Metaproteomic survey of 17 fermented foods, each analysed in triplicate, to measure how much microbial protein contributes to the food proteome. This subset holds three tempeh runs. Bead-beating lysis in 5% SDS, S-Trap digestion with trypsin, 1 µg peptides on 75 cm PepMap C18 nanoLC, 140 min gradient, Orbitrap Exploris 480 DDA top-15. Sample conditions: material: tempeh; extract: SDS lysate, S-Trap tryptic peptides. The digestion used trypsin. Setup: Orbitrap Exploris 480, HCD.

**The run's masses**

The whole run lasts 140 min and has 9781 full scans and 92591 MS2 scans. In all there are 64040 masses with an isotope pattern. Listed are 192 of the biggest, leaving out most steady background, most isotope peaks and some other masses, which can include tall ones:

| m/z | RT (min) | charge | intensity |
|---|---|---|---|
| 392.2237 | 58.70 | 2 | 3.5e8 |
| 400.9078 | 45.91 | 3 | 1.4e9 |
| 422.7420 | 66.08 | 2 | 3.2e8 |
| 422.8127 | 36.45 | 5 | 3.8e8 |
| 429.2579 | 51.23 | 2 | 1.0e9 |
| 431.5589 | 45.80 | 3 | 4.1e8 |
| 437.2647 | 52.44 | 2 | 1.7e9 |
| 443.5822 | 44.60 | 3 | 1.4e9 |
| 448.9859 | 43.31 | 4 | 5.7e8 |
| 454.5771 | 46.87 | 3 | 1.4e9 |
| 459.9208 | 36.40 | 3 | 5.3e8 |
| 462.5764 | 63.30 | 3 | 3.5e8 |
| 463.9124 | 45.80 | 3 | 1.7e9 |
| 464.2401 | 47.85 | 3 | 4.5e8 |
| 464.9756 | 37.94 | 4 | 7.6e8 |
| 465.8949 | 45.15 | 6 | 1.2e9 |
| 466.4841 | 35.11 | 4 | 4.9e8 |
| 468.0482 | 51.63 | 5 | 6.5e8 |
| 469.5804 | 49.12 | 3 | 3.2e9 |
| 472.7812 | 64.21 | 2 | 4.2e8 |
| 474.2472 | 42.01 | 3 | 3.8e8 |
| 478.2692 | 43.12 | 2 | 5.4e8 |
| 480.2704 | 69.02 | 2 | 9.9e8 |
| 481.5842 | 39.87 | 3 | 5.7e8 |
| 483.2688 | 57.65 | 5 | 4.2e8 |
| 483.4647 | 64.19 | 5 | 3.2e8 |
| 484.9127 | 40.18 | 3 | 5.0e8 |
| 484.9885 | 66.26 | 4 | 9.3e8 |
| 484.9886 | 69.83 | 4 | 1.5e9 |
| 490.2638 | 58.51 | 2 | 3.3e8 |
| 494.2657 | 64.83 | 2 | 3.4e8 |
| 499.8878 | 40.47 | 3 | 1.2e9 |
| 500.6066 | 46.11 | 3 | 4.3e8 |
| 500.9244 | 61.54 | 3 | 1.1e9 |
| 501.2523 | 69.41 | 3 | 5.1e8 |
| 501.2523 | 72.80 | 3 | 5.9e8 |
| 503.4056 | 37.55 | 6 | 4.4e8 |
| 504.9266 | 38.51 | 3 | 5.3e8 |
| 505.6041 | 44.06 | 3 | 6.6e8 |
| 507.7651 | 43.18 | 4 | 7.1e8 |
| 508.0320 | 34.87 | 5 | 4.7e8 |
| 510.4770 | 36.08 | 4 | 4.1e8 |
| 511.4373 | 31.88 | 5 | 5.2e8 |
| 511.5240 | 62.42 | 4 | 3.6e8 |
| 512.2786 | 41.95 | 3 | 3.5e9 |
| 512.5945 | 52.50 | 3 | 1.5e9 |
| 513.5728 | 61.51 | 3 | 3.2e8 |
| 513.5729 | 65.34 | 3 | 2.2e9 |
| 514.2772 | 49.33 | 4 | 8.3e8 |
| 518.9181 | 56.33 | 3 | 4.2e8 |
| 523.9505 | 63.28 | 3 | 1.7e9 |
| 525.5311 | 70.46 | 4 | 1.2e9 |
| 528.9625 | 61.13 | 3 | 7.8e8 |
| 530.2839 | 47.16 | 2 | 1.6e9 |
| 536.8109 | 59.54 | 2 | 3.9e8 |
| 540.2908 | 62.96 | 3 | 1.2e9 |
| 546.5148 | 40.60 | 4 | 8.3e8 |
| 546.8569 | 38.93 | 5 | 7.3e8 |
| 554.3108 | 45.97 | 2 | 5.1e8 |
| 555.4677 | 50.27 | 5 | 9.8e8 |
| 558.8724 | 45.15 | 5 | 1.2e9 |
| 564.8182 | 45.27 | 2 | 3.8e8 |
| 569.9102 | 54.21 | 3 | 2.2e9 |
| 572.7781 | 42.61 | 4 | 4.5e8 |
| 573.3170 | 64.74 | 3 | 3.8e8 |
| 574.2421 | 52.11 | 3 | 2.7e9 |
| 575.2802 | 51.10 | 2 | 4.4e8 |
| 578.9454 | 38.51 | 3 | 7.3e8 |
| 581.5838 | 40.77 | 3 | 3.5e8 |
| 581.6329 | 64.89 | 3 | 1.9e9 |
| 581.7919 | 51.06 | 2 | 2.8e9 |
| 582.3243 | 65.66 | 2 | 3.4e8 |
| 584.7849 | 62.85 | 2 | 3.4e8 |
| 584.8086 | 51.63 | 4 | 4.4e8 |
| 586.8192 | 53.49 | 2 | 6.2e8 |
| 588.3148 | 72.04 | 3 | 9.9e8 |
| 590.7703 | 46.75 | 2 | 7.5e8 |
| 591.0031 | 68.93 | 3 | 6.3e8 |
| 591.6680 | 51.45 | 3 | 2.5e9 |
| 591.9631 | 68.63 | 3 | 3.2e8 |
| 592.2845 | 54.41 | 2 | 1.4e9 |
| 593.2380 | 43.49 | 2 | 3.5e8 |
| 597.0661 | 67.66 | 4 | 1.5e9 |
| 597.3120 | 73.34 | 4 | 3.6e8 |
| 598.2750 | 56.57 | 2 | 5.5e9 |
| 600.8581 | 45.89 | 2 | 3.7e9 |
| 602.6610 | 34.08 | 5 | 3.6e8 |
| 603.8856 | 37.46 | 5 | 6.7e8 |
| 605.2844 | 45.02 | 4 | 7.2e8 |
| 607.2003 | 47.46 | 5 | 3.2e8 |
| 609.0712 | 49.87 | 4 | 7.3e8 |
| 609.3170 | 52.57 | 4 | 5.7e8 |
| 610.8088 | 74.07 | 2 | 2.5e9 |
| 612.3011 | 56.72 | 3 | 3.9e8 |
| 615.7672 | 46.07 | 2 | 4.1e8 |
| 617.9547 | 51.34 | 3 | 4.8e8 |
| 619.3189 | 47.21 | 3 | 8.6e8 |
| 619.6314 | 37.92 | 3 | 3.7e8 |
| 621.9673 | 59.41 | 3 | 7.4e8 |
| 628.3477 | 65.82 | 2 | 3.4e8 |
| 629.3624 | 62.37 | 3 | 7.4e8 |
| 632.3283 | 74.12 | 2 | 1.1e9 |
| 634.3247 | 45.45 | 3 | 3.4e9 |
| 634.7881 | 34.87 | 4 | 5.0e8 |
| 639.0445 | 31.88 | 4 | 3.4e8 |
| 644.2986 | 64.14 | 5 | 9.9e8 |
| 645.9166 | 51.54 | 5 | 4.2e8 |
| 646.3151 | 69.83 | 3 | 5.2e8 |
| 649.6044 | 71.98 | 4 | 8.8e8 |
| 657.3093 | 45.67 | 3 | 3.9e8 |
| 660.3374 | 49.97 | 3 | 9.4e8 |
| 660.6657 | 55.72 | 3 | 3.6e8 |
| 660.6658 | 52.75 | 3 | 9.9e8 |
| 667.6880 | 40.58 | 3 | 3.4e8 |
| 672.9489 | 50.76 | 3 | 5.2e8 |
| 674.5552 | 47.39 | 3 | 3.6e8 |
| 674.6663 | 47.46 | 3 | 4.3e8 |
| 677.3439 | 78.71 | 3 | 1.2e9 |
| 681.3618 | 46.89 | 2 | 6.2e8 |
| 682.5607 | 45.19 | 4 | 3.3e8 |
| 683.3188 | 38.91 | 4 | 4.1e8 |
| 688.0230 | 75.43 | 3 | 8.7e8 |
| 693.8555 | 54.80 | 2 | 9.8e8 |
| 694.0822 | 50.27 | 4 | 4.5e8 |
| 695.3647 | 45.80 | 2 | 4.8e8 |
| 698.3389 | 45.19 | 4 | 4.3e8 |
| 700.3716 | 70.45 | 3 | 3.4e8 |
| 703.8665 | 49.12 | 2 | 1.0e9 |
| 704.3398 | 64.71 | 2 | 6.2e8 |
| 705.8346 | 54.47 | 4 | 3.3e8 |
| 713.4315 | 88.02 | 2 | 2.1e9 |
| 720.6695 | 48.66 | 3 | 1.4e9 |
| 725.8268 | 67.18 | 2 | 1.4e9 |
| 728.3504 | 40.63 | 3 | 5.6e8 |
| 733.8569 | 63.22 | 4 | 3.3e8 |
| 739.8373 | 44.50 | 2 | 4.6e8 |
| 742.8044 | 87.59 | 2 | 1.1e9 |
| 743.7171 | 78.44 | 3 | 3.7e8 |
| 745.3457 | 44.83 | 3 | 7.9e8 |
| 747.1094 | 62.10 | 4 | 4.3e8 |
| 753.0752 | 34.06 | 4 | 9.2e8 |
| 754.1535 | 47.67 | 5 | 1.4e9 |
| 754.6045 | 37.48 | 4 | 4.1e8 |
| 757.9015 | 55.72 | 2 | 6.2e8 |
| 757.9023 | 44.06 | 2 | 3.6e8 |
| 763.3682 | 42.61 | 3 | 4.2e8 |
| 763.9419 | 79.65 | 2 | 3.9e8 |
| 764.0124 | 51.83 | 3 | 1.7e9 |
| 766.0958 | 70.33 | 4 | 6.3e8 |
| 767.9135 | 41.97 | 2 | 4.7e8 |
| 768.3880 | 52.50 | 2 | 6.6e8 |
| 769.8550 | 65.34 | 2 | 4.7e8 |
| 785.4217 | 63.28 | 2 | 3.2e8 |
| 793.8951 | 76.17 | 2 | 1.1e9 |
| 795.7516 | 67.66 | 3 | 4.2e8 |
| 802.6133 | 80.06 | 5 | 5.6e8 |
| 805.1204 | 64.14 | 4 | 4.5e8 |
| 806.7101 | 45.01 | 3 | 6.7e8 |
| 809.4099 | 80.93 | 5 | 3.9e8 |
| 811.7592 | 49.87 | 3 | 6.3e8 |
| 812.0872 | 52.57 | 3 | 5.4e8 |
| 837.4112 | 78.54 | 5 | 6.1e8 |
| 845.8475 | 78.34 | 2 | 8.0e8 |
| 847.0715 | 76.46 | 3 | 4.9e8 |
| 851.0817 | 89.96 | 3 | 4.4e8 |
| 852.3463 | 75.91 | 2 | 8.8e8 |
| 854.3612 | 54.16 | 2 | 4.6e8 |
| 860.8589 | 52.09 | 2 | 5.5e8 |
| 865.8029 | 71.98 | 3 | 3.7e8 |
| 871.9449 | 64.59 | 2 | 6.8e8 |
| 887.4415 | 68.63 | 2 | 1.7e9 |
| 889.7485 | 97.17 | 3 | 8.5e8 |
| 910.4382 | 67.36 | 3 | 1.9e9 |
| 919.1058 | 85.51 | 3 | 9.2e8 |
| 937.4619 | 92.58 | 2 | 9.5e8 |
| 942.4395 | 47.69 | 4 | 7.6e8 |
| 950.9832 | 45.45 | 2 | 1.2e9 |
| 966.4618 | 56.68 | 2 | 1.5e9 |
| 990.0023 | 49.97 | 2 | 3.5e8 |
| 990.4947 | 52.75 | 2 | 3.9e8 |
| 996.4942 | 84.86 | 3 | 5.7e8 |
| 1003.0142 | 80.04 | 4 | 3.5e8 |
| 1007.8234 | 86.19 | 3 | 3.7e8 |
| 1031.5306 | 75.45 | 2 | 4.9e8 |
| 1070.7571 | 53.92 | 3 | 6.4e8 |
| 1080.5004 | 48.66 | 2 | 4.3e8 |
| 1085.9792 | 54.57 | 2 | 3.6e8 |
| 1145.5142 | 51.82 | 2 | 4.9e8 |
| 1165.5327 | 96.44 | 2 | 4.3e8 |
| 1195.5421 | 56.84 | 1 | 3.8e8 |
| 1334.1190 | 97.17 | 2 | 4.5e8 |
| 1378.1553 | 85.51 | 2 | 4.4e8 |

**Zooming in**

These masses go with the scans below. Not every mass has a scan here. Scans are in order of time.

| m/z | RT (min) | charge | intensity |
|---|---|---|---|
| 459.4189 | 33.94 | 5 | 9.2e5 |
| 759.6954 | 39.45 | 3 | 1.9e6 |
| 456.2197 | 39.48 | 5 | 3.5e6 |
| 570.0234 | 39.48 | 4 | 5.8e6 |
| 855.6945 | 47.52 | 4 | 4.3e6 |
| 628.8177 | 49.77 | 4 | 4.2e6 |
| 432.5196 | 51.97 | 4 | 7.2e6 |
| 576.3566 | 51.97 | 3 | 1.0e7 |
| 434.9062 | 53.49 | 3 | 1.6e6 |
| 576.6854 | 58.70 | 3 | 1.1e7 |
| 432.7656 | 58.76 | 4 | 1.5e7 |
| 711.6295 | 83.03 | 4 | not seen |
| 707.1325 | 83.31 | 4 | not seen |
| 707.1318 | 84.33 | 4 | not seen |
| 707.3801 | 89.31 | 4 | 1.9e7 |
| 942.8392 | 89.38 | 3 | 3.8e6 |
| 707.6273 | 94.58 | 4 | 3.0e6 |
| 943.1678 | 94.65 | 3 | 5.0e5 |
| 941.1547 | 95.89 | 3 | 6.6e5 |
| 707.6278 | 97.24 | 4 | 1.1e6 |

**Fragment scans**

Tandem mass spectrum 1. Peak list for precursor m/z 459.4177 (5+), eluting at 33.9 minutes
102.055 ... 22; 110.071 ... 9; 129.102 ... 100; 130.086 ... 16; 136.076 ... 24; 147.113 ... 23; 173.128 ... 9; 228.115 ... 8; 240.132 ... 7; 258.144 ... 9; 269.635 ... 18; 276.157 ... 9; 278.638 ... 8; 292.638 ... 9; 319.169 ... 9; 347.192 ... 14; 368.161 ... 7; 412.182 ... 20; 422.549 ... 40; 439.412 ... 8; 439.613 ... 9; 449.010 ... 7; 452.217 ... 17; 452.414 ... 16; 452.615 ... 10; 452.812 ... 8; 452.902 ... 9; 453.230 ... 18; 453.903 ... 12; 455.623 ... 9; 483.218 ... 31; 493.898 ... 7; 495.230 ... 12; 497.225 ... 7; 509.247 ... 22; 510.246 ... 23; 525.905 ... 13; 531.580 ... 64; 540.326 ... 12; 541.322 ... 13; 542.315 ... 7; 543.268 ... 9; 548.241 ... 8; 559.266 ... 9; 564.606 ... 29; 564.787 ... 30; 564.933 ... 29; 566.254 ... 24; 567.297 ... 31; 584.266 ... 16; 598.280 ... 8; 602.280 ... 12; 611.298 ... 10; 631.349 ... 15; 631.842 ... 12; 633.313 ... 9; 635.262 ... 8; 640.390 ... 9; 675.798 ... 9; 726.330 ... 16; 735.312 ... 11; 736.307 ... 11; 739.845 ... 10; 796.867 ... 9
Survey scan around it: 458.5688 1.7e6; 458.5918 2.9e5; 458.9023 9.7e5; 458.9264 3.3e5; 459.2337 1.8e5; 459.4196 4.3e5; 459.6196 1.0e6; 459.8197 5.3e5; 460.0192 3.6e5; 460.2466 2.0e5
Top candidate: EGKDATVNKM(ox)GEYKDYTAEK
How sure: 0.99
Marked peaks:
a(1)+: 102.055
y(1)-H2O+: 129.102
y(1)-NH3+: 130.086
immonium Y: 136.076
y(1)+: 147.113
y(2)-H2O+: 258.144
y(2)+: 276.157
b(6)-H2O++: 292.638
y(3)+: 347.192
b(4)-H2O+: 412.182
b(5)-H2O+: 483.218
y(8)++: 509.247
y(13)+++: 531.580
y(14)+++: 564.606
b(6)-H2O+: 584.266
y(15)+++: 598.280
b(6)+: 602.280
y(5)+: 611.298
y(11)++: 675.798
y(6)+: 726.330
y(12)++: 739.845
y(13)++: 796.867

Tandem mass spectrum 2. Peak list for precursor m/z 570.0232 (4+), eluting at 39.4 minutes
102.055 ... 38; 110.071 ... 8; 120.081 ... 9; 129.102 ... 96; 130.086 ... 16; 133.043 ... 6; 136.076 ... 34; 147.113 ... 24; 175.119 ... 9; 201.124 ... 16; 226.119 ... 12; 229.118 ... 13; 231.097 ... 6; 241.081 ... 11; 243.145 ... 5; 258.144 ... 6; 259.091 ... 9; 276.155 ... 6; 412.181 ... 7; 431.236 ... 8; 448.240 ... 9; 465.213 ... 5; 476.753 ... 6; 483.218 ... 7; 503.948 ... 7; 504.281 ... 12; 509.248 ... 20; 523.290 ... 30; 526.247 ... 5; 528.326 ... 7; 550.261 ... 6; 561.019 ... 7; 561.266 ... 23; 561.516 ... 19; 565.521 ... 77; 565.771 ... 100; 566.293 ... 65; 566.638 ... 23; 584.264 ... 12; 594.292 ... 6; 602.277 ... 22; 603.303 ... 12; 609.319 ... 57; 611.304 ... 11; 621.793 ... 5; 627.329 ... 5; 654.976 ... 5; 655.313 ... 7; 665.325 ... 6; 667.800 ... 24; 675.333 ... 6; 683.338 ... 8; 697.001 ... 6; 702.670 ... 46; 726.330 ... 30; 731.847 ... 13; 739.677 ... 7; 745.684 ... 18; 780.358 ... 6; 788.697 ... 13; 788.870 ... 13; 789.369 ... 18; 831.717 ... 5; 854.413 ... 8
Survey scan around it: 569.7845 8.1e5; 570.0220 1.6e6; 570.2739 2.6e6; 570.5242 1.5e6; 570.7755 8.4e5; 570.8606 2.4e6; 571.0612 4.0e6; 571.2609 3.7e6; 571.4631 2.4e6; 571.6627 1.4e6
Relative to scan 1, the neutral mass is about 15.99 Da lighter. The peaks in common include that scan's b(6)+, y(1)+, y(2)+, y(5)+, y(6)+ and y(8)++. Moved by the same mass, divided by the ion's charge: scan 1's y(11)++ to 667.800, y(12)++ to 731.847, y(13)++ to 788.870, y(13)+++ to 526.247.
Top candidate: EGKDATVNKMGEYKDYTAEK
How sure: 0.99
Marked peaks:
a(1)+: 102.055
y(1)-H2O+: 129.102
y(1)-NH3+: 130.086
immonium Y: 136.076
y(1)+: 147.113
internal TV: 201.124
internal NK: 243.145
y(2)-H2O+: 258.144
y(2)+: 276.155
b(4)-H2O+: 412.181
y(4)+: 448.240
b(5)-H2O+: 483.218
y(8)++: 509.248
y(13)+++: 526.247
parent-H2O++++: 565.521
parent-NH3++++: 565.771
b(6)-H2O+: 584.264
b(6)+: 602.277
y(5)+: 611.304
b(12)-H2O++: 621.793
y(17)+++: 654.976
y(17)+++ M+1: 655.313
y(11)++: 667.800
b(7)-H2O+: 683.338
y(6)+: 726.330
y(12)++: 731.847
y(13)-NH3++: 780.358
y(13)++: 788.870
y(13)++ M+1: 789.369

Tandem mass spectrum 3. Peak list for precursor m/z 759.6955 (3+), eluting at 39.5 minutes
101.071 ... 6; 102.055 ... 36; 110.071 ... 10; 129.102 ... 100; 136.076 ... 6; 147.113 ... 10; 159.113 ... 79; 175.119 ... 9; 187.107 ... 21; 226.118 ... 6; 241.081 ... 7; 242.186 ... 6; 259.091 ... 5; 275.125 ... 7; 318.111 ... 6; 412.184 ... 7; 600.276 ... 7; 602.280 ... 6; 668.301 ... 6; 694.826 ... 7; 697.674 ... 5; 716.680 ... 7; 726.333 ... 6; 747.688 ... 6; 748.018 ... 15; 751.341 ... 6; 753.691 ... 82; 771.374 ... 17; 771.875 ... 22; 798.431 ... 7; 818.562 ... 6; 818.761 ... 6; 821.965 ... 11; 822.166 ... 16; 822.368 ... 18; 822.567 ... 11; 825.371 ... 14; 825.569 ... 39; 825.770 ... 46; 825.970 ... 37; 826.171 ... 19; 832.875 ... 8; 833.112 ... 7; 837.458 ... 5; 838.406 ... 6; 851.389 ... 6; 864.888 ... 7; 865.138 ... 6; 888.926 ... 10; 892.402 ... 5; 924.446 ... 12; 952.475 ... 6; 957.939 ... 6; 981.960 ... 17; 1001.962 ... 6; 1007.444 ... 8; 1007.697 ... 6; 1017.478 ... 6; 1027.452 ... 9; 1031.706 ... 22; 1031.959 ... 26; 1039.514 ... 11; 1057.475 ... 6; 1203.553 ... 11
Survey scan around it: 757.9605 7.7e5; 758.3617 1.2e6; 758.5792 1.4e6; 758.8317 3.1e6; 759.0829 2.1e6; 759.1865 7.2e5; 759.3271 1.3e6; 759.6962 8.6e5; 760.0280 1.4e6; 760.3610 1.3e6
The same neutral mass as scan 2, in a different charge state and at about the same time. Recurring here: that scan's b(6)+, y(1)+ and y(6)+.
Top candidate: EGKDATVNKMGEYKDYTAEK
How sure: 0.90
Marked peaks:
a(1)+: 102.055
y(1)-H2O+: 129.102
immonium Y: 136.076
y(1)+: 147.113
internal MGE: 318.111
b(4)-H2O+: 412.184
b(6)+: 602.280
y(18)+++: 697.674
y(19)+++: 716.680
y(6)+: 726.333
parent-H2O+++: 753.691
b(15)-NH3++: 825.371
y(14)++: 838.406
y(15)++: 888.926
y(16)++: 924.446
y(17)++: 981.960
y(8)+: 1017.478
b(19)-NH3++: 1057.475
y(10)+: 1203.553

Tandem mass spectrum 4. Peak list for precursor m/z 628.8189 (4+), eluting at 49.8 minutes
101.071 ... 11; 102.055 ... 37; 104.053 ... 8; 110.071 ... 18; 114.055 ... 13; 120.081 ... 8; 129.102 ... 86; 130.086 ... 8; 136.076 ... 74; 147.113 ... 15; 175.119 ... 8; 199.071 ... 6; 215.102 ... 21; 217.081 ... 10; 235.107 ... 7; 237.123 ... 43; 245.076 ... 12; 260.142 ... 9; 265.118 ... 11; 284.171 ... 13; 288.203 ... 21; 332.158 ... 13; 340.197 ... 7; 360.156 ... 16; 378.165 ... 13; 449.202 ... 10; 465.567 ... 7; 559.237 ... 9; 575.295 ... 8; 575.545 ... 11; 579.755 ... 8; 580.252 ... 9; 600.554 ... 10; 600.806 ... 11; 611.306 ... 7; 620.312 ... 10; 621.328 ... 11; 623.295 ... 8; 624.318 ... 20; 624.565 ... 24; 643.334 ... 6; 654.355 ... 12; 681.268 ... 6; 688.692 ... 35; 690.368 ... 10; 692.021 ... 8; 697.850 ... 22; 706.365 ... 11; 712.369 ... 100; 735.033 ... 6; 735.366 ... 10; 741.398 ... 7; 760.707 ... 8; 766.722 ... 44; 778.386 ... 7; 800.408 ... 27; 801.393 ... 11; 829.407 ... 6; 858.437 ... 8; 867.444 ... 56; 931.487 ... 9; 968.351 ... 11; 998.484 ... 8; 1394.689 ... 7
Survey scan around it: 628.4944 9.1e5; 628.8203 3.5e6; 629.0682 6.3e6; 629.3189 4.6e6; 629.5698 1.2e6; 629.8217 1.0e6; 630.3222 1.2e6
Top candidate: (ac)-ATYAAMKPNKPGLEESQEQIHK
How sure: 0.99
Marked peaks:
immonium Q: 101.071
immonium E: 102.055
immonium M: 104.053
immonium H: 110.071
b(1)+: 114.055
y(1)-H2O+: 129.102
y(1)-NH3+: 130.086
immonium Y: 136.076
y(1)+: 147.113
internal ES-H2O: 199.071
b(2)+: 215.102
internal ES: 217.081
internal YA: 235.107
internal TY-CO: 237.123
internal MK: 260.142
internal TY: 265.118
y(2)+: 284.171
internal KPN: 340.197
b(3)-H2O+: 360.156
b(3)+: 378.165
b(4)+: 449.202
y(12)+++: 465.567
y(20)++++: 575.295
y(20)++++ M+1: 575.545
y(21)++++: 600.554
y(21)++++ M+1: 600.806
y(16)+++: 621.328
parent-H2O++++: 624.318
parent-NH3++++: 624.565
y(5)+: 654.355
y(18)+++: 688.692
y(12)++: 697.850
y(19)+++: 712.369
y(20)+++: 766.722
y(21)+++: 800.408
y(15)-H2O++: 858.437
y(15)++: 867.444
y(16)++: 931.487
y(8)+: 998.484
y(12)+: 1394.689

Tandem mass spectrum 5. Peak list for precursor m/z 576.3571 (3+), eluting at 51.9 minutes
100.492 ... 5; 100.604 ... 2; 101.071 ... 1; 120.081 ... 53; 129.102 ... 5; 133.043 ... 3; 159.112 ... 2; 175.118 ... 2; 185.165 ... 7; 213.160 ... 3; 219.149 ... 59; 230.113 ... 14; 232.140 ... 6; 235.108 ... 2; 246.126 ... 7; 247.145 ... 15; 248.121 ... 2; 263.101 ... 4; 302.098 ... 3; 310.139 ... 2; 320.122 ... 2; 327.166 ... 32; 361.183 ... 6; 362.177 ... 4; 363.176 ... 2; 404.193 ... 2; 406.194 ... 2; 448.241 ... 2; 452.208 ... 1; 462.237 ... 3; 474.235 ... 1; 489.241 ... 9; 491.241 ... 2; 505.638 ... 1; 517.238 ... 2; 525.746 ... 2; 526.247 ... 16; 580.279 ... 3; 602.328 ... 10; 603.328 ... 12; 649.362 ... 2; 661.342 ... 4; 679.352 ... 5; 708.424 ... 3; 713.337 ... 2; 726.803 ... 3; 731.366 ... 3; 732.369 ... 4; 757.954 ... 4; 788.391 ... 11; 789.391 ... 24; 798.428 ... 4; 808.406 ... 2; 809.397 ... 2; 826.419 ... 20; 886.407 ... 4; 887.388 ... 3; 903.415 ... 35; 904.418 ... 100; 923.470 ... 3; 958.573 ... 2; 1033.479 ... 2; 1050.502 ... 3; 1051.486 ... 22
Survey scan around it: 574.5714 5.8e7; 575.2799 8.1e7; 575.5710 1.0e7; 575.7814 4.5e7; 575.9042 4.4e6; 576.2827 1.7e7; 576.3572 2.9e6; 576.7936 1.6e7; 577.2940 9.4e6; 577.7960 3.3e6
Top candidate: LVVSKNKPLVVQFQK
How sure: 0.90
Marked peaks:
immonium Q: 101.071
immonium F: 120.081
y(1)-H2O+: 129.102
a(2)+: 185.165
b(2)+: 213.160
y(13)+++: 505.638
y(5)+: 649.362
y(12)++: 708.424
y(13)++: 757.954
y(8)+: 958.573
Likely co-fragmented peptide: VFDGELQEGR (2+), giving y(1)+ 175.118, y(2)+ 232.140, b(2)+ 247.145, y(3)+ 361.183, y(4)+ 489.241, y(5)+ 602.328, y(6)+ 731.366, y(7)+ 788.391, y(8)+ 903.415

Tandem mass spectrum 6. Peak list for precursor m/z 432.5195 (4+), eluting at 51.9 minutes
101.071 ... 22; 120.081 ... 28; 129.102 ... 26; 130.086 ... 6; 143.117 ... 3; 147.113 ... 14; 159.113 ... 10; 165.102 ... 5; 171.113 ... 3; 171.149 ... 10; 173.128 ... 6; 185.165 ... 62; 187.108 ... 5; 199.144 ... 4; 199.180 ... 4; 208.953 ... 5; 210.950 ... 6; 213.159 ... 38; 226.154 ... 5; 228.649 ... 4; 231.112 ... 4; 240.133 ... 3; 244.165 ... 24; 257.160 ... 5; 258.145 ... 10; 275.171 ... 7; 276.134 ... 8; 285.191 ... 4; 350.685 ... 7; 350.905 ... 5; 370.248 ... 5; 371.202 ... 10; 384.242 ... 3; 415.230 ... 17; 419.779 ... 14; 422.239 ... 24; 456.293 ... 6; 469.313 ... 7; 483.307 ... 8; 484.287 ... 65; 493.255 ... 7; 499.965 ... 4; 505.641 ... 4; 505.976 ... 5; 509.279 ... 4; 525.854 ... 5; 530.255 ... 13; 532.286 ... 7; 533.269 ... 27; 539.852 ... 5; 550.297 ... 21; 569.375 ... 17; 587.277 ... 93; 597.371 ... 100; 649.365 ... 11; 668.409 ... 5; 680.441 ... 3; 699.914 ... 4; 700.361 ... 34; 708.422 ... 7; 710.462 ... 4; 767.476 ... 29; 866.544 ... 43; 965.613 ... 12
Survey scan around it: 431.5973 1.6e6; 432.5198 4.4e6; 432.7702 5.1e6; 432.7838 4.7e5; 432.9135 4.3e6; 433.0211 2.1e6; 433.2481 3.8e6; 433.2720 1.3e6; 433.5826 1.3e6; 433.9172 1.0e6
Same neutral mass as scan 5, in a different charge state and at about the same time. Shared peaks include that scan's b(2)+, y(5)+, y(12)++ and y(13)+++.
Top candidate: LVVSKNKPLVVQFQK
How sure: 0.98
Marked peaks:
immonium Q: 101.071
immonium F: 120.081
y(1)-H2O+: 129.102
y(1)-NH3+: 130.086
y(1)+: 147.113
a(2)+: 185.165
b(2)+: 213.159
y(2)-H2O+: 257.160
y(2)-NH3+: 258.145
y(2)+: 275.171
y(3)+: 422.239
y(13)+++: 505.641
y(13)+++ M+1: 505.976
y(4)-H2O+: 532.286
y(4)-NH3+: 533.269
b(10)++: 539.852
y(4)+: 550.297
y(5)+: 649.365
y(12)-NH3++: 699.914
y(12)++: 708.422
b(8)+: 866.544

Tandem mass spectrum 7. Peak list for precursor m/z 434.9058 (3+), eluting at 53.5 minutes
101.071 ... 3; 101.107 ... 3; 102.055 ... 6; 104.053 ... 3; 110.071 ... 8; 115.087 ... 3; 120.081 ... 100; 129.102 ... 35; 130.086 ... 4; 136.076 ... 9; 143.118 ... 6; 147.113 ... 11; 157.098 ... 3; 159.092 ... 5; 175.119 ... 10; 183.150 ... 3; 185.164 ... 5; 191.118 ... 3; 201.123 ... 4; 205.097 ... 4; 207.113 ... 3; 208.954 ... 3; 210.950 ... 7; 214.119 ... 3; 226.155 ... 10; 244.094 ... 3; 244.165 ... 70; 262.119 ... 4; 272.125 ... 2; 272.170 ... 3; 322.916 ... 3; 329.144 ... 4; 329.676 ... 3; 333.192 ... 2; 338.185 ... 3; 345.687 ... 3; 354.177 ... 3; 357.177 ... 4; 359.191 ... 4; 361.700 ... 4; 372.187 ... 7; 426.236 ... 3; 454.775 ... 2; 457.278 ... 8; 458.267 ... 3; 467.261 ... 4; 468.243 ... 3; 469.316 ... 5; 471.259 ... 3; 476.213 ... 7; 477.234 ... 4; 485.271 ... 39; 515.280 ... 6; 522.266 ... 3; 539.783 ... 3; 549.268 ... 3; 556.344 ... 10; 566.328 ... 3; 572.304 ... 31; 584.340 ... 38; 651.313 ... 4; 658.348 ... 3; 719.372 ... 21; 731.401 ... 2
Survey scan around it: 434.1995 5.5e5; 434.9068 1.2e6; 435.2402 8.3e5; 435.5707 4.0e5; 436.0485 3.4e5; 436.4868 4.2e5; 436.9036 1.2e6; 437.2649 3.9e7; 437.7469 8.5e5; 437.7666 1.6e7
Top candidate: KGGELVFGGVDPK
How sure: 0.99
Marked peaks:
a(1)+: 101.107
immonium E: 102.055
immonium F: 120.081
y(1)-H2O+: 129.102
y(1)-NH3+: 130.086
y(1)+: 147.113
internal GV: 157.098
internal FG: 205.097
internal GGV: 214.119
y(2)-H2O+: 226.155
internal GGE: 244.094
y(2)+: 244.165
internal FGG: 262.119
internal GVD: 272.125
internal GGVD: 329.144
b(4)-H2O+: 354.177
internal GGEL: 357.177
y(3)+: 359.191
b(4)+: 372.187
a(5)+: 457.278
b(5)-H2O+: 467.261
b(5)-NH3+: 468.243
b(5)+: 485.271
y(5)+: 515.280
a(6)+: 556.344
b(6)-H2O+: 566.328
y(6)+: 572.304
b(6)+: 584.340
y(7)+: 719.372
b(7)+: 731.401

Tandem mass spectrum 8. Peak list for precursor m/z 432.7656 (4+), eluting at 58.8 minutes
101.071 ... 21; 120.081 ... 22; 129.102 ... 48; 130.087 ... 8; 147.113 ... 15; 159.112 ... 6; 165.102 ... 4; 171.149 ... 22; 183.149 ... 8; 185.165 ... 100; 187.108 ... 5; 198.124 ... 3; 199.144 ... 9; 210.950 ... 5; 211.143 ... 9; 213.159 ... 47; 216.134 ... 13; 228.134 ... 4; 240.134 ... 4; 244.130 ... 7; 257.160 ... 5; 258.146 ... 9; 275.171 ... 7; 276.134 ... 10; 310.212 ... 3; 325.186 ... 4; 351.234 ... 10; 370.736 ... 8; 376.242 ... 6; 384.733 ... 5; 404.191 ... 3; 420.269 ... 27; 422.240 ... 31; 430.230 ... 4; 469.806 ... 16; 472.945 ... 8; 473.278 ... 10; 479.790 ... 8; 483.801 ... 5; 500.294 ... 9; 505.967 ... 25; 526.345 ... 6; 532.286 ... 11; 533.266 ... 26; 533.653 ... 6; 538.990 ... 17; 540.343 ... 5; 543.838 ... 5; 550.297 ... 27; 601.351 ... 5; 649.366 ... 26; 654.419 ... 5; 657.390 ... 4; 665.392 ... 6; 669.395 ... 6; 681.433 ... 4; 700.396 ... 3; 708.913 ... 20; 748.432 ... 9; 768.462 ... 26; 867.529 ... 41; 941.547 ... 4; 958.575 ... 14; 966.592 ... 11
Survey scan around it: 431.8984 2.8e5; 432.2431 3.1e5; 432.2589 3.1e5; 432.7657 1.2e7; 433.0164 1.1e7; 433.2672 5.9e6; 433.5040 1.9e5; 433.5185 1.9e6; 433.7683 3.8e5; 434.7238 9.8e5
Relative to scan 5, the neutral mass is about 0.98 Da heavier. Recurring here: that scan's b(2)+, y(5)+ and y(8)+. Moved by the same mass, divided by the ion's charge: that scan's y(12)++ to 708.913, y(13)+++ to 505.967.
Top candidate: LVVSKN(deam)KPLVVQFQK
How sure: 0.98
Marked peaks:
immonium Q: 101.071
immonium F: 120.081
y(1)-H2O+: 129.102
y(1)-NH3+: 130.087
y(1)+: 147.113
internal VS-CO: 159.112
internal VV-CO: 171.149
internal PL-CO: 183.149
a(2)+: 185.165
internal VS: 187.108
internal SK-H2O: 198.124
internal VV: 199.144
internal PL: 211.143
b(2)+: 213.159
internal SK: 216.134
internal VQ: 228.134
internal KN(deam): 244.130
y(2)-H2O+: 257.160
y(2)-NH3+: 258.146
y(2)+: 275.171
internal QF: 276.134
internal PLV: 310.212
y(5)++: 325.186
internal QFQ: 404.191
y(3)+: 422.240
internal VSKN(deam): 430.230
y(12)+++: 472.945
y(12)+++ M+1: 473.278
y(8)++: 479.790
y(13)+++: 505.967
y(4)-H2O+: 532.286
y(4)-NH3+: 533.266
y(14)+++: 538.990
b(10)++: 540.343
y(9)++: 543.838
y(4)+: 550.297
y(10)++: 601.351
y(5)+: 649.366
y(11)++: 665.392
y(12)-NH3++: 700.396
y(12)++: 708.913
y(6)+: 748.432
b(8)+: 867.529
y(8)-NH3+: 941.547
y(8)+: 958.575

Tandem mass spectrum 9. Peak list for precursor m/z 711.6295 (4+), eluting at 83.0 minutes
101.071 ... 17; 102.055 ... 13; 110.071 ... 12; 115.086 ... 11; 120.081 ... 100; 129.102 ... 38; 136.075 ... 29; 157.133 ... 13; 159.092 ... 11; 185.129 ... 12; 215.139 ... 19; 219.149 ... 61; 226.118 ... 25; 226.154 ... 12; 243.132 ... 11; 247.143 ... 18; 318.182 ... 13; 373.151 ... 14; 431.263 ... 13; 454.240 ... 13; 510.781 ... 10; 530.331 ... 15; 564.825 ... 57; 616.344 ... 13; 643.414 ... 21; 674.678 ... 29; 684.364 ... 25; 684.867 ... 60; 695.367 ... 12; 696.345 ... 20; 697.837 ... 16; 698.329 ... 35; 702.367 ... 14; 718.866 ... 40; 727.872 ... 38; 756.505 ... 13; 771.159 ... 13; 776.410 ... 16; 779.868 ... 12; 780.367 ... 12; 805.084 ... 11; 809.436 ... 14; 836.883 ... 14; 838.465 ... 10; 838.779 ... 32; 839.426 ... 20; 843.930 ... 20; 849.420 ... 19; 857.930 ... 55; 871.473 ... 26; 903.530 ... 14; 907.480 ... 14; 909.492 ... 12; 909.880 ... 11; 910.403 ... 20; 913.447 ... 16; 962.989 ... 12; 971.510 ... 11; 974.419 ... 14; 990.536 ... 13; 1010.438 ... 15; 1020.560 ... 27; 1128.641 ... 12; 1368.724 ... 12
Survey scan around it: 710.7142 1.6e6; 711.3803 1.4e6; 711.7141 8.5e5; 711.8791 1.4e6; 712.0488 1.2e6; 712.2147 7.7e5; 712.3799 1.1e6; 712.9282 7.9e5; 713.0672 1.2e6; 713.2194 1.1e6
Top candidate: TLN(deam)RNGLHLPSYSPYPQM(ox)IIVVQGK with an M+1 precursor
How sure: 0.90
Marked peaks:
immonium Q: 101.071
immonium H: 110.071
y(1)-H2O+: 129.102
immonium Y: 136.075
b(2)+: 215.139
y(4)+: 431.263
b(8)++: 454.240
b(9)++: 510.781
y(5)+: 530.331
y(10)++: 564.825
y(6)+: 643.414
b(12)++: 684.364
b(12)++ M+1: 684.867
b(18)+++: 696.345
b(13)-H2O++: 718.866
b(13)++: 727.872
y(7)+: 756.505
b(14)++: 776.410
y(22)+++: 838.465
b(15)-NH3++: 849.420
b(15)++: 857.930
y(8)+: 903.530
b(8)+: 907.480
b(9)+: 1020.560
y(10)+: 1128.641

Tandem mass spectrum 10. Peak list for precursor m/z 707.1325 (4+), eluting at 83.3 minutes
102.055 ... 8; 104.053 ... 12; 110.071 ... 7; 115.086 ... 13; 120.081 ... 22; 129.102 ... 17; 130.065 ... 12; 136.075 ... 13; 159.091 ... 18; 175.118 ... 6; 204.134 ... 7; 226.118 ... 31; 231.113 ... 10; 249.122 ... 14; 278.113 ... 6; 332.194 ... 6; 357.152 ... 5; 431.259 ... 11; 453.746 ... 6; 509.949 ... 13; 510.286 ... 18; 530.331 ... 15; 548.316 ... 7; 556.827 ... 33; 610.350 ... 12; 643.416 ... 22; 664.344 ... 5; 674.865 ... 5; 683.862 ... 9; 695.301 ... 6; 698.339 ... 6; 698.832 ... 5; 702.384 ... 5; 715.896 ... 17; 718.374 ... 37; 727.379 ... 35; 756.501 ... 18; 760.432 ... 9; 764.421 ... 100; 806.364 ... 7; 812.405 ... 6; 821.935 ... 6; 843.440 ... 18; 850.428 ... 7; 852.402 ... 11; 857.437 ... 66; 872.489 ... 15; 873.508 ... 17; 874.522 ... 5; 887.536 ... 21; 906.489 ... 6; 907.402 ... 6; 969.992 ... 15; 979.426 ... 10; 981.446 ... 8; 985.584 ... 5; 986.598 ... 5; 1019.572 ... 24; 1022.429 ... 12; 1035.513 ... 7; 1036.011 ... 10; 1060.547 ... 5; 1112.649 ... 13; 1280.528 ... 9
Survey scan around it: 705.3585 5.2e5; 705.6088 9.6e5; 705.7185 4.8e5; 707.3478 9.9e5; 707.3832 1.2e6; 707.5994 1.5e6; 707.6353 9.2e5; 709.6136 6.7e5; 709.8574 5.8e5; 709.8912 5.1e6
Top candidate: TLNRNGLHLPSYSPYPQMIIVVQGK
How sure: 0.99
Marked peaks:
immonium M: 104.053
immonium H: 110.071
y(1)-H2O+: 129.102
immonium Y: 136.075
y(2)+: 204.134
internal PQ: 226.118
y(3)+: 332.194
y(4)+: 431.259
b(8)++: 453.746
b(9)++: 510.286
y(5)+: 530.331
y(10)-NH3++: 548.316
y(10)++: 556.827
y(6)+: 643.416
b(12)-H2O++: 674.865
b(12)++: 683.862
internal PSYSPY: 695.301
b(13)-H2O++: 718.374
b(13)++: 727.379
y(7)+: 756.501
b(15)++: 857.437
y(8)+: 887.536
b(8)+: 906.489
b(17)++: 969.992
b(9)+: 1019.572
b(18)++: 1035.513
b(18)++ M+1: 1036.011
y(10)+: 1112.649

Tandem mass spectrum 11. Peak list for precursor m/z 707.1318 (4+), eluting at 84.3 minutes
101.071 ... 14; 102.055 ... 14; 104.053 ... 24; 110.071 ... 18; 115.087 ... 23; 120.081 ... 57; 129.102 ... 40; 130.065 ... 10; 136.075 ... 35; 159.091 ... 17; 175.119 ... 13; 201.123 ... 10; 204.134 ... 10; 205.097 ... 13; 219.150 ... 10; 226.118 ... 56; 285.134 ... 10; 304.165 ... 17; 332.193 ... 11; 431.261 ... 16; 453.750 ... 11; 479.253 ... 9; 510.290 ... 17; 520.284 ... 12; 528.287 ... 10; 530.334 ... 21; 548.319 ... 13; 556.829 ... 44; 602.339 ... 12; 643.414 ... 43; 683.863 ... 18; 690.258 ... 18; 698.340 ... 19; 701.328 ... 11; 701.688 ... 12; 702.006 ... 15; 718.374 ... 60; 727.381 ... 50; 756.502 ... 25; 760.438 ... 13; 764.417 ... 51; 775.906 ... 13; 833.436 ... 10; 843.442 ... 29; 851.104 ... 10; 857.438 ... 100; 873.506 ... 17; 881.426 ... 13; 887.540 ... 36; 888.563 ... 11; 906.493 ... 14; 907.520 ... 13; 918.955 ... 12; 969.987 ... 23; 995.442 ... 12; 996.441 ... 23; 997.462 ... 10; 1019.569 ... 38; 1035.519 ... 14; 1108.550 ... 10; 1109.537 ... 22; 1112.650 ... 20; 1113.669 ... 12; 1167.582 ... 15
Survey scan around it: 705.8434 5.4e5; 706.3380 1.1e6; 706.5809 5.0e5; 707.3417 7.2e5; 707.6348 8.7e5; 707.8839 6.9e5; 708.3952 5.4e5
Same precursor as scan 10. Recurring here: scan 10's y(3)+, y(4)+, y(5)+, y(6)+, y(7)+, y(8)+, y(10)+ and y(10)++.
Top candidate: TLNRNGLHLPSYSPYPQMIIVVQGK
How sure: 0.99
Marked peaks:
immonium Q: 101.071
immonium M: 104.053
immonium H: 110.071
y(1)-H2O+: 129.102
immonium Y: 136.075
y(2)+: 204.134
internal PQ: 226.118
y(3)+: 332.193
y(4)+: 431.261
b(8)++: 453.750
b(9)++: 510.290
y(5)+: 530.334
y(10)-NH3++: 548.319
y(10)++: 556.829
b(11)++: 602.339
y(6)+: 643.414
b(12)++: 683.863
b(13)-H2O++: 718.374
b(13)++: 727.381
y(7)+: 756.502
b(14)++: 775.906
b(15)++: 857.438
y(8)+: 887.540
b(8)+: 906.493
b(17)++: 969.987
b(9)+: 1019.569
b(18)++: 1035.519
y(10)+: 1112.650

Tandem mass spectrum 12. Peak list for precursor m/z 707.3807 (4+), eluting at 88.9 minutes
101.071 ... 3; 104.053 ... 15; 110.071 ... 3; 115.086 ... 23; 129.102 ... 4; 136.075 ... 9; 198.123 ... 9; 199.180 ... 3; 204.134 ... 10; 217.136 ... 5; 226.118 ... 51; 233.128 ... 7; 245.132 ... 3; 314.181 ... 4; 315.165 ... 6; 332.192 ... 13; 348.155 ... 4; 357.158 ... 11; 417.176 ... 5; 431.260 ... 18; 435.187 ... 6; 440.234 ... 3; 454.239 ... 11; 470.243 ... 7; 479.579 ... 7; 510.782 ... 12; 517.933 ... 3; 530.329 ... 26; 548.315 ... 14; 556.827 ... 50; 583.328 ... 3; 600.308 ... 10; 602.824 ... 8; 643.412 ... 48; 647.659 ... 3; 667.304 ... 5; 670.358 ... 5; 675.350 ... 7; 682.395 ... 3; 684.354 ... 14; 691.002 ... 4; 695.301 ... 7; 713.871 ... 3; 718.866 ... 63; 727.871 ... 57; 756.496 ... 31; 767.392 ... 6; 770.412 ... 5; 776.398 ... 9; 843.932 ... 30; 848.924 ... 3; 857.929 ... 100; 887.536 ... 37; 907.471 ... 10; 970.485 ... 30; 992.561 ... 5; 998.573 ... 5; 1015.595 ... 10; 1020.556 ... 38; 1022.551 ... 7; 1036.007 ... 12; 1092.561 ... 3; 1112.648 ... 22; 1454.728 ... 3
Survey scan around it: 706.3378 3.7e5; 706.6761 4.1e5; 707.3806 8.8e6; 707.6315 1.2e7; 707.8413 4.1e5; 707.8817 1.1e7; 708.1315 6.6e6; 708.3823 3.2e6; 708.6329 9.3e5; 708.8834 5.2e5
Relative to scan 10, the neutral mass is about 0.99 Da heavier. Recurring here: scan 10's y(3)+, y(4)+, y(5)+, y(6)+, y(7)+, y(8)+, y(10)+ and y(10)++. Shifted by that mass, divided by the ion's charge: scan 10's b(8)+ to 907.471, b(8)++ to 454.239, b(9)+ to 1020.556, b(9)++ to 510.782, b(12)++ to 684.354.
Top candidate: TLNRN(deam)GLHLPSYSPYPQMIIVVQGK
How sure: 0.85
Other possibilities: TLN(deam)RNGLHLPSYSPYPQMIIVVQGK (0.10)
Localization is not certain.
Marked peaks, taking the likeliest candidate:
immonium Q: 101.071
immonium M: 104.053
immonium H: 110.071
y(1)-H2O+: 129.102
immonium Y: 136.075
internal PQ-CO: 198.123
y(2)+: 204.134
internal MI-CO: 217.136
internal PQ: 226.118
internal MI: 245.132
y(3)-H2O+: 314.181
y(3)-NH3+: 315.165
y(3)+: 332.192
internal PSY: 348.155
internal PQM: 357.158
y(4)+: 431.260
internal PSYS: 435.187
b(8)++: 454.239
internal PQMI: 470.243
b(9)++: 510.782
b(14)+++: 517.933
y(5)+: 530.329
y(10)-NH3++: 548.315
y(10)++: 556.827
internal PQMII: 583.328
b(5)+: 600.308
b(11)++: 602.824
y(6)+: 643.412
b(12)-H2O++: 675.350
internal PQMIIV: 682.395
b(12)++: 684.354
b(18)+++: 691.002
internal PSYSPY: 695.301
b(13)-H2O++: 718.866
b(13)++: 727.871
y(7)+: 756.496
b(14)-H2O++: 767.392
b(7)+: 770.412
b(14)++: 776.398
b(15)-H2O++: 848.924
b(15)++: 857.929
y(8)+: 887.536
b(8)+: 907.471
b(17)++: 970.485
a(9)+: 992.561
y(9)-NH3+: 998.573
y(9)+: 1015.595
b(9)+: 1020.556
b(18)++: 1036.007
y(10)+: 1112.648
b(13)+: 1454.728

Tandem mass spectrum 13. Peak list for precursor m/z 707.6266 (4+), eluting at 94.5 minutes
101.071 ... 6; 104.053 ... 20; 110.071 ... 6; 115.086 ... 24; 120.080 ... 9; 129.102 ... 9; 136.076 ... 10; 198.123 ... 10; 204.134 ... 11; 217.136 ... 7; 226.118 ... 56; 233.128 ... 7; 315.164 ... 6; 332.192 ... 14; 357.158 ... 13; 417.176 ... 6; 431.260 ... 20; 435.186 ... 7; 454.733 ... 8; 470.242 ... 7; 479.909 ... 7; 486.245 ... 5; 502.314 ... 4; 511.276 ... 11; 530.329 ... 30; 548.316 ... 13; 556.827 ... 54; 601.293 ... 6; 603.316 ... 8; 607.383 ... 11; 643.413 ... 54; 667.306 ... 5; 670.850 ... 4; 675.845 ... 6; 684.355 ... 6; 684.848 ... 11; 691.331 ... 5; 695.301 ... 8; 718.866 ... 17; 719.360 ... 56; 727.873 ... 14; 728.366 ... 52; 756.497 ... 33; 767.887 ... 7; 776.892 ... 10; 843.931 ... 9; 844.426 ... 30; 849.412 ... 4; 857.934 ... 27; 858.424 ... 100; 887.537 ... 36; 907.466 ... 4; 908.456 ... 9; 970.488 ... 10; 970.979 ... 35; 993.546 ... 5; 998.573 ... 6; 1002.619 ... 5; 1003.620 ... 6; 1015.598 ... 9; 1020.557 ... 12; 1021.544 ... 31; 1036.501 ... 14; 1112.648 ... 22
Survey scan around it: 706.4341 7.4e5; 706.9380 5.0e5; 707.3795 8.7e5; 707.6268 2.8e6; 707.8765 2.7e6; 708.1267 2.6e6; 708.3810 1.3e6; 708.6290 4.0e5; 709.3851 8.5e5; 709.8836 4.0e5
Compared with scan 12, the neutral mass is about 0.98 Da heavier. Recurring here: scan 12's y(4)+, y(5)+, y(6)+, y(7)+, y(8)+, y(9)+, y(10)+ and y(10)++. Moved by the same mass, divided by the ion's charge: that scan's b(5)+ to 601.293, b(8)+ to 908.456, b(8)++ to 454.733, b(9)+ to 1021.544, b(9)++ to 511.276.
Top candidate: TLN(deam)RN(deam)GLHLPSYSPYPQMIIVVQGK
How sure: 0.95
Marked peaks:
immonium Q: 101.071
immonium M: 104.053
immonium H: 110.071
y(1)-H2O+: 129.102
immonium Y: 136.076
internal PQ-CO: 198.123
y(2)+: 204.134
internal PQ: 226.118
y(3)-NH3+: 315.164
y(3)+: 332.192
internal PQM: 357.158
y(4)+: 431.260
internal PSYS: 435.186
b(8)++: 454.733
internal PQMI: 470.242
b(9)++: 511.276
y(5)+: 530.329
y(10)-NH3++: 548.316
y(10)++: 556.827
b(5)+: 601.293
b(11)++: 603.316
y(6)+: 643.413
b(12)-H2O++: 675.845
b(12)++: 684.848
b(18)+++: 691.331
internal PSYSPY: 695.301
b(13)-H2O++: 719.360
b(13)++: 728.366
y(7)+: 756.497
b(14)-H2O++: 767.887
b(14)++: 776.892
b(15)-H2O++: 849.412
b(15)++: 858.424
y(8)+: 887.537
b(8)+: 908.456
b(17)++: 970.979
a(9)+: 993.546
y(9)-NH3+: 998.573
y(9)+: 1015.598
b(9)+: 1021.544
b(18)++: 1036.501
y(10)+: 1112.648

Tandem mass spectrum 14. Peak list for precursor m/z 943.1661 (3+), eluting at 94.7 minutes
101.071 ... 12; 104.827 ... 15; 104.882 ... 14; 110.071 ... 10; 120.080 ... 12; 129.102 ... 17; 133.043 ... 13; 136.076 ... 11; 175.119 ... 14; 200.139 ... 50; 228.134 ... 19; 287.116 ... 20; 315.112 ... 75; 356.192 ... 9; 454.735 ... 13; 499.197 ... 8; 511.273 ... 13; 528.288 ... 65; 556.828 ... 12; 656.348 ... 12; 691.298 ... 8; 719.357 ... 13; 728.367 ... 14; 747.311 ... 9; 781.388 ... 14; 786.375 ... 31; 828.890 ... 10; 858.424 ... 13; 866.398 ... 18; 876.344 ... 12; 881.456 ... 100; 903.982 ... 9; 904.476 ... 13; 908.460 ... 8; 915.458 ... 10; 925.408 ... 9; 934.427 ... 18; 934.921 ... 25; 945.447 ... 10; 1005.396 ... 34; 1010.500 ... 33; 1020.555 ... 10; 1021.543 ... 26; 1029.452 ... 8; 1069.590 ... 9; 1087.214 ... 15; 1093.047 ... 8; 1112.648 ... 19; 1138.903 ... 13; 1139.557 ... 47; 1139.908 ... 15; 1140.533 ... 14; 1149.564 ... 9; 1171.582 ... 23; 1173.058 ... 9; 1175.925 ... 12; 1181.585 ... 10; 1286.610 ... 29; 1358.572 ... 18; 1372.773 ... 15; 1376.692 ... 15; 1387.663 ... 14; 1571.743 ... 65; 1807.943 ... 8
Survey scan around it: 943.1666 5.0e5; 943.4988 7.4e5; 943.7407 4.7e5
The same neutral mass as scan 13, at another charge and at about the same time. Shared peaks include that scan's b(8)+, b(8)++, b(9)+, b(9)++, b(13)++, b(15)++, y(10)+ and y(10)++.
Top candidate: TLN(deam)RN(deam)GLHLPSYSPYPQMIIVVQGK
How sure: 0.70
Marked peaks:
immonium Q: 101.071
immonium H: 110.071
y(1)-H2O+: 129.102
immonium Y: 136.076
b(8)++: 454.735
b(9)++: 511.273
y(10)++: 556.828
b(13)-H2O++: 719.357
b(13)++: 728.367
b(15)++: 858.424
y(16)++: 903.982
y(16)++ M+1: 904.476
b(8)+: 908.460
y(18)-NH3++: 1020.555
b(9)+: 1021.543
b(19)++: 1093.047
y(10)+: 1112.648
b(20)++: 1149.564
y(12)+: 1372.773

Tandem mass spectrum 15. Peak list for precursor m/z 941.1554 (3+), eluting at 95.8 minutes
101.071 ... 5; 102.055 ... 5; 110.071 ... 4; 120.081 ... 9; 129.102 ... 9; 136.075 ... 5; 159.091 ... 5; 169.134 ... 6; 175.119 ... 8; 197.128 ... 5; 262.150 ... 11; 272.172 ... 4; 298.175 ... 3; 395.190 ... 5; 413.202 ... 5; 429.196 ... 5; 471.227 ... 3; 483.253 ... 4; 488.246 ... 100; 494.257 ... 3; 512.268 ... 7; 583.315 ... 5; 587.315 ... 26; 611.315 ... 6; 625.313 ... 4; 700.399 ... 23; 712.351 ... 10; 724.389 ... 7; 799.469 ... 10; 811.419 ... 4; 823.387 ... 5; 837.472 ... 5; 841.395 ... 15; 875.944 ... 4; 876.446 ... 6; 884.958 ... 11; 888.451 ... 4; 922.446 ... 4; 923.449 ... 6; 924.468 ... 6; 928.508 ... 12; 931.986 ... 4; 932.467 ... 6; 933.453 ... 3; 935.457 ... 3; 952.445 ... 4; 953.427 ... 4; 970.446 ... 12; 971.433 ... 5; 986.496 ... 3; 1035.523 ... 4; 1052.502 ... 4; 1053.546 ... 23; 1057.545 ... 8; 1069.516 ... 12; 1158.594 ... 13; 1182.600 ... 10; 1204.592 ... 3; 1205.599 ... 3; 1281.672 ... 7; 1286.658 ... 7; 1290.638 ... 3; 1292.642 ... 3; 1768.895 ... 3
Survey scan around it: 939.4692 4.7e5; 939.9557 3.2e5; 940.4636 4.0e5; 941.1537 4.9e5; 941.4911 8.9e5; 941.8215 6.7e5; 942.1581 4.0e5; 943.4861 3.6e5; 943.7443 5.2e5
Top candidate: none found

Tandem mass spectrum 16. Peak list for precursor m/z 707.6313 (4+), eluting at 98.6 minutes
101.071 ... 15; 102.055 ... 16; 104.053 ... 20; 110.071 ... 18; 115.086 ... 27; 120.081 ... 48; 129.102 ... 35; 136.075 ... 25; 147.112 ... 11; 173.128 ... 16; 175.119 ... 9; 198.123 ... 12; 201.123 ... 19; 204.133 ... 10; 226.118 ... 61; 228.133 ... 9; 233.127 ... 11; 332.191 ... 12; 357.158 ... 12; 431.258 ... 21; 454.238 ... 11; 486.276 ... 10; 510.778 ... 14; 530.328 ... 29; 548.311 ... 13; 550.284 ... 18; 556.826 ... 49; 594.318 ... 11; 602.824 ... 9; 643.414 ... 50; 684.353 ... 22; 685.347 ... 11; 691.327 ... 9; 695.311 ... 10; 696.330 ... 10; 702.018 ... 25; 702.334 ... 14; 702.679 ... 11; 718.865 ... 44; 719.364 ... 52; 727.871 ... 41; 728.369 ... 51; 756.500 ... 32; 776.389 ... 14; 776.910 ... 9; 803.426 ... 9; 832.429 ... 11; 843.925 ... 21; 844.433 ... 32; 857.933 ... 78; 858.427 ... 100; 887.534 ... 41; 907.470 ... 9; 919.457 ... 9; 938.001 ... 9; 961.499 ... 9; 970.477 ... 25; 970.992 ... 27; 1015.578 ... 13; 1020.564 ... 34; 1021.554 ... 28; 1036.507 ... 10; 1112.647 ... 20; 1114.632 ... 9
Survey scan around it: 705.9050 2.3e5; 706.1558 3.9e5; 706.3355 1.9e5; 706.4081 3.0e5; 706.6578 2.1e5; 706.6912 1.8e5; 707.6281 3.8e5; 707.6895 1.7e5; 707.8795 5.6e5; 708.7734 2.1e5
Top candidate: TLN(deam)RNGLHLPSYSPYPQMIIVVQGK with an M+1 precursor
How sure: 0.90
Marked peaks:
immonium Q: 101.071
immonium M: 104.053
immonium H: 110.071
y(1)-H2O+: 129.102
immonium Y: 136.075
y(1)+: 147.112
internal PQ-CO: 198.123
y(2)+: 204.133
internal PQ: 226.118
internal VQ: 228.133
y(3)+: 332.191
internal PQM: 357.158
y(4)+: 431.258
b(8)++: 454.238
internal QMII: 486.276
b(9)++: 510.778
y(5)+: 530.328
y(10)-NH3++: 548.311
y(10)++: 556.826
b(11)-NH3++: 594.318
b(11)++: 602.824
y(6)+: 643.414
b(12)++: 684.353
b(13)-H2O++: 718.865
b(13)-NH3++: 719.364
b(13)++: 727.871
b(13)++ M+1: 728.369
y(7)+: 756.500
b(14)++: 776.389
y(14)-NH3++: 803.426
b(22)+++: 832.429
b(15)++: 857.933
y(8)+: 887.534
b(8)+: 907.470
b(17)++: 970.477
y(9)+: 1015.578
b(9)+: 1020.564
y(10)+: 1112.647

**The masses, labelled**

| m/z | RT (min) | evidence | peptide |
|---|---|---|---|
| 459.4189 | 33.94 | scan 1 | EGKDATVNKM(ox)GEYKDYTAEK |
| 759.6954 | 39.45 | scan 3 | EGKDATVNKMGEYKDYTAEK |
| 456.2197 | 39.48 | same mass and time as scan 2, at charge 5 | EGKDATVNKMGEYKDYTAEK |
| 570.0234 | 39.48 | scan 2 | EGKDATVNKMGEYKDYTAEK |
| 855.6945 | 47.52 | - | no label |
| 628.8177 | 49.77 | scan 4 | (ac)-ATYAAMKPNKPGLEESQEQIHK |
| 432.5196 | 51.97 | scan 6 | LVVSKNKPLVVQFQK |
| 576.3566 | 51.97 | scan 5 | LVVSKNKPLVVQFQK |
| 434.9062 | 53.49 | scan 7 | KGGELVFGGVDPK |
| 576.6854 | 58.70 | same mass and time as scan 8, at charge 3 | LVVSKN(deam)KPLVVQFQK |
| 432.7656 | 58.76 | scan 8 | LVVSKN(deam)KPLVVQFQK |
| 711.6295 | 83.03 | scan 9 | TLN(deam)RNGLHLPSYSPYPQM(ox)IIVVQGK with an M+1 precursor |
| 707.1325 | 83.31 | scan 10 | TLNRNGLHLPSYSPYPQMIIVVQGK |
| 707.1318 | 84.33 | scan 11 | TLNRNGLHLPSYSPYPQMIIVVQGK |
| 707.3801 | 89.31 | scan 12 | TLNRN(deam)GLHLPSYSPYPQMIIVVQGK (site uncertain) |
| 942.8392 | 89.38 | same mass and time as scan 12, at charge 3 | TLNRN(deam)GLHLPSYSPYPQMIIVVQGK (site uncertain) |
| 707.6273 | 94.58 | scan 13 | TLN(deam)RN(deam)GLHLPSYSPYPQMIIVVQGK |
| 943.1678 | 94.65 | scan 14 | TLN(deam)RN(deam)GLHLPSYSPYPQMIIVVQGK (uncertain) |
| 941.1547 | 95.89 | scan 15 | no label |
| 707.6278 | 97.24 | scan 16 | TLN(deam)RNGLHLPSYSPYPQMIIVVQGK with an M+1 precursor |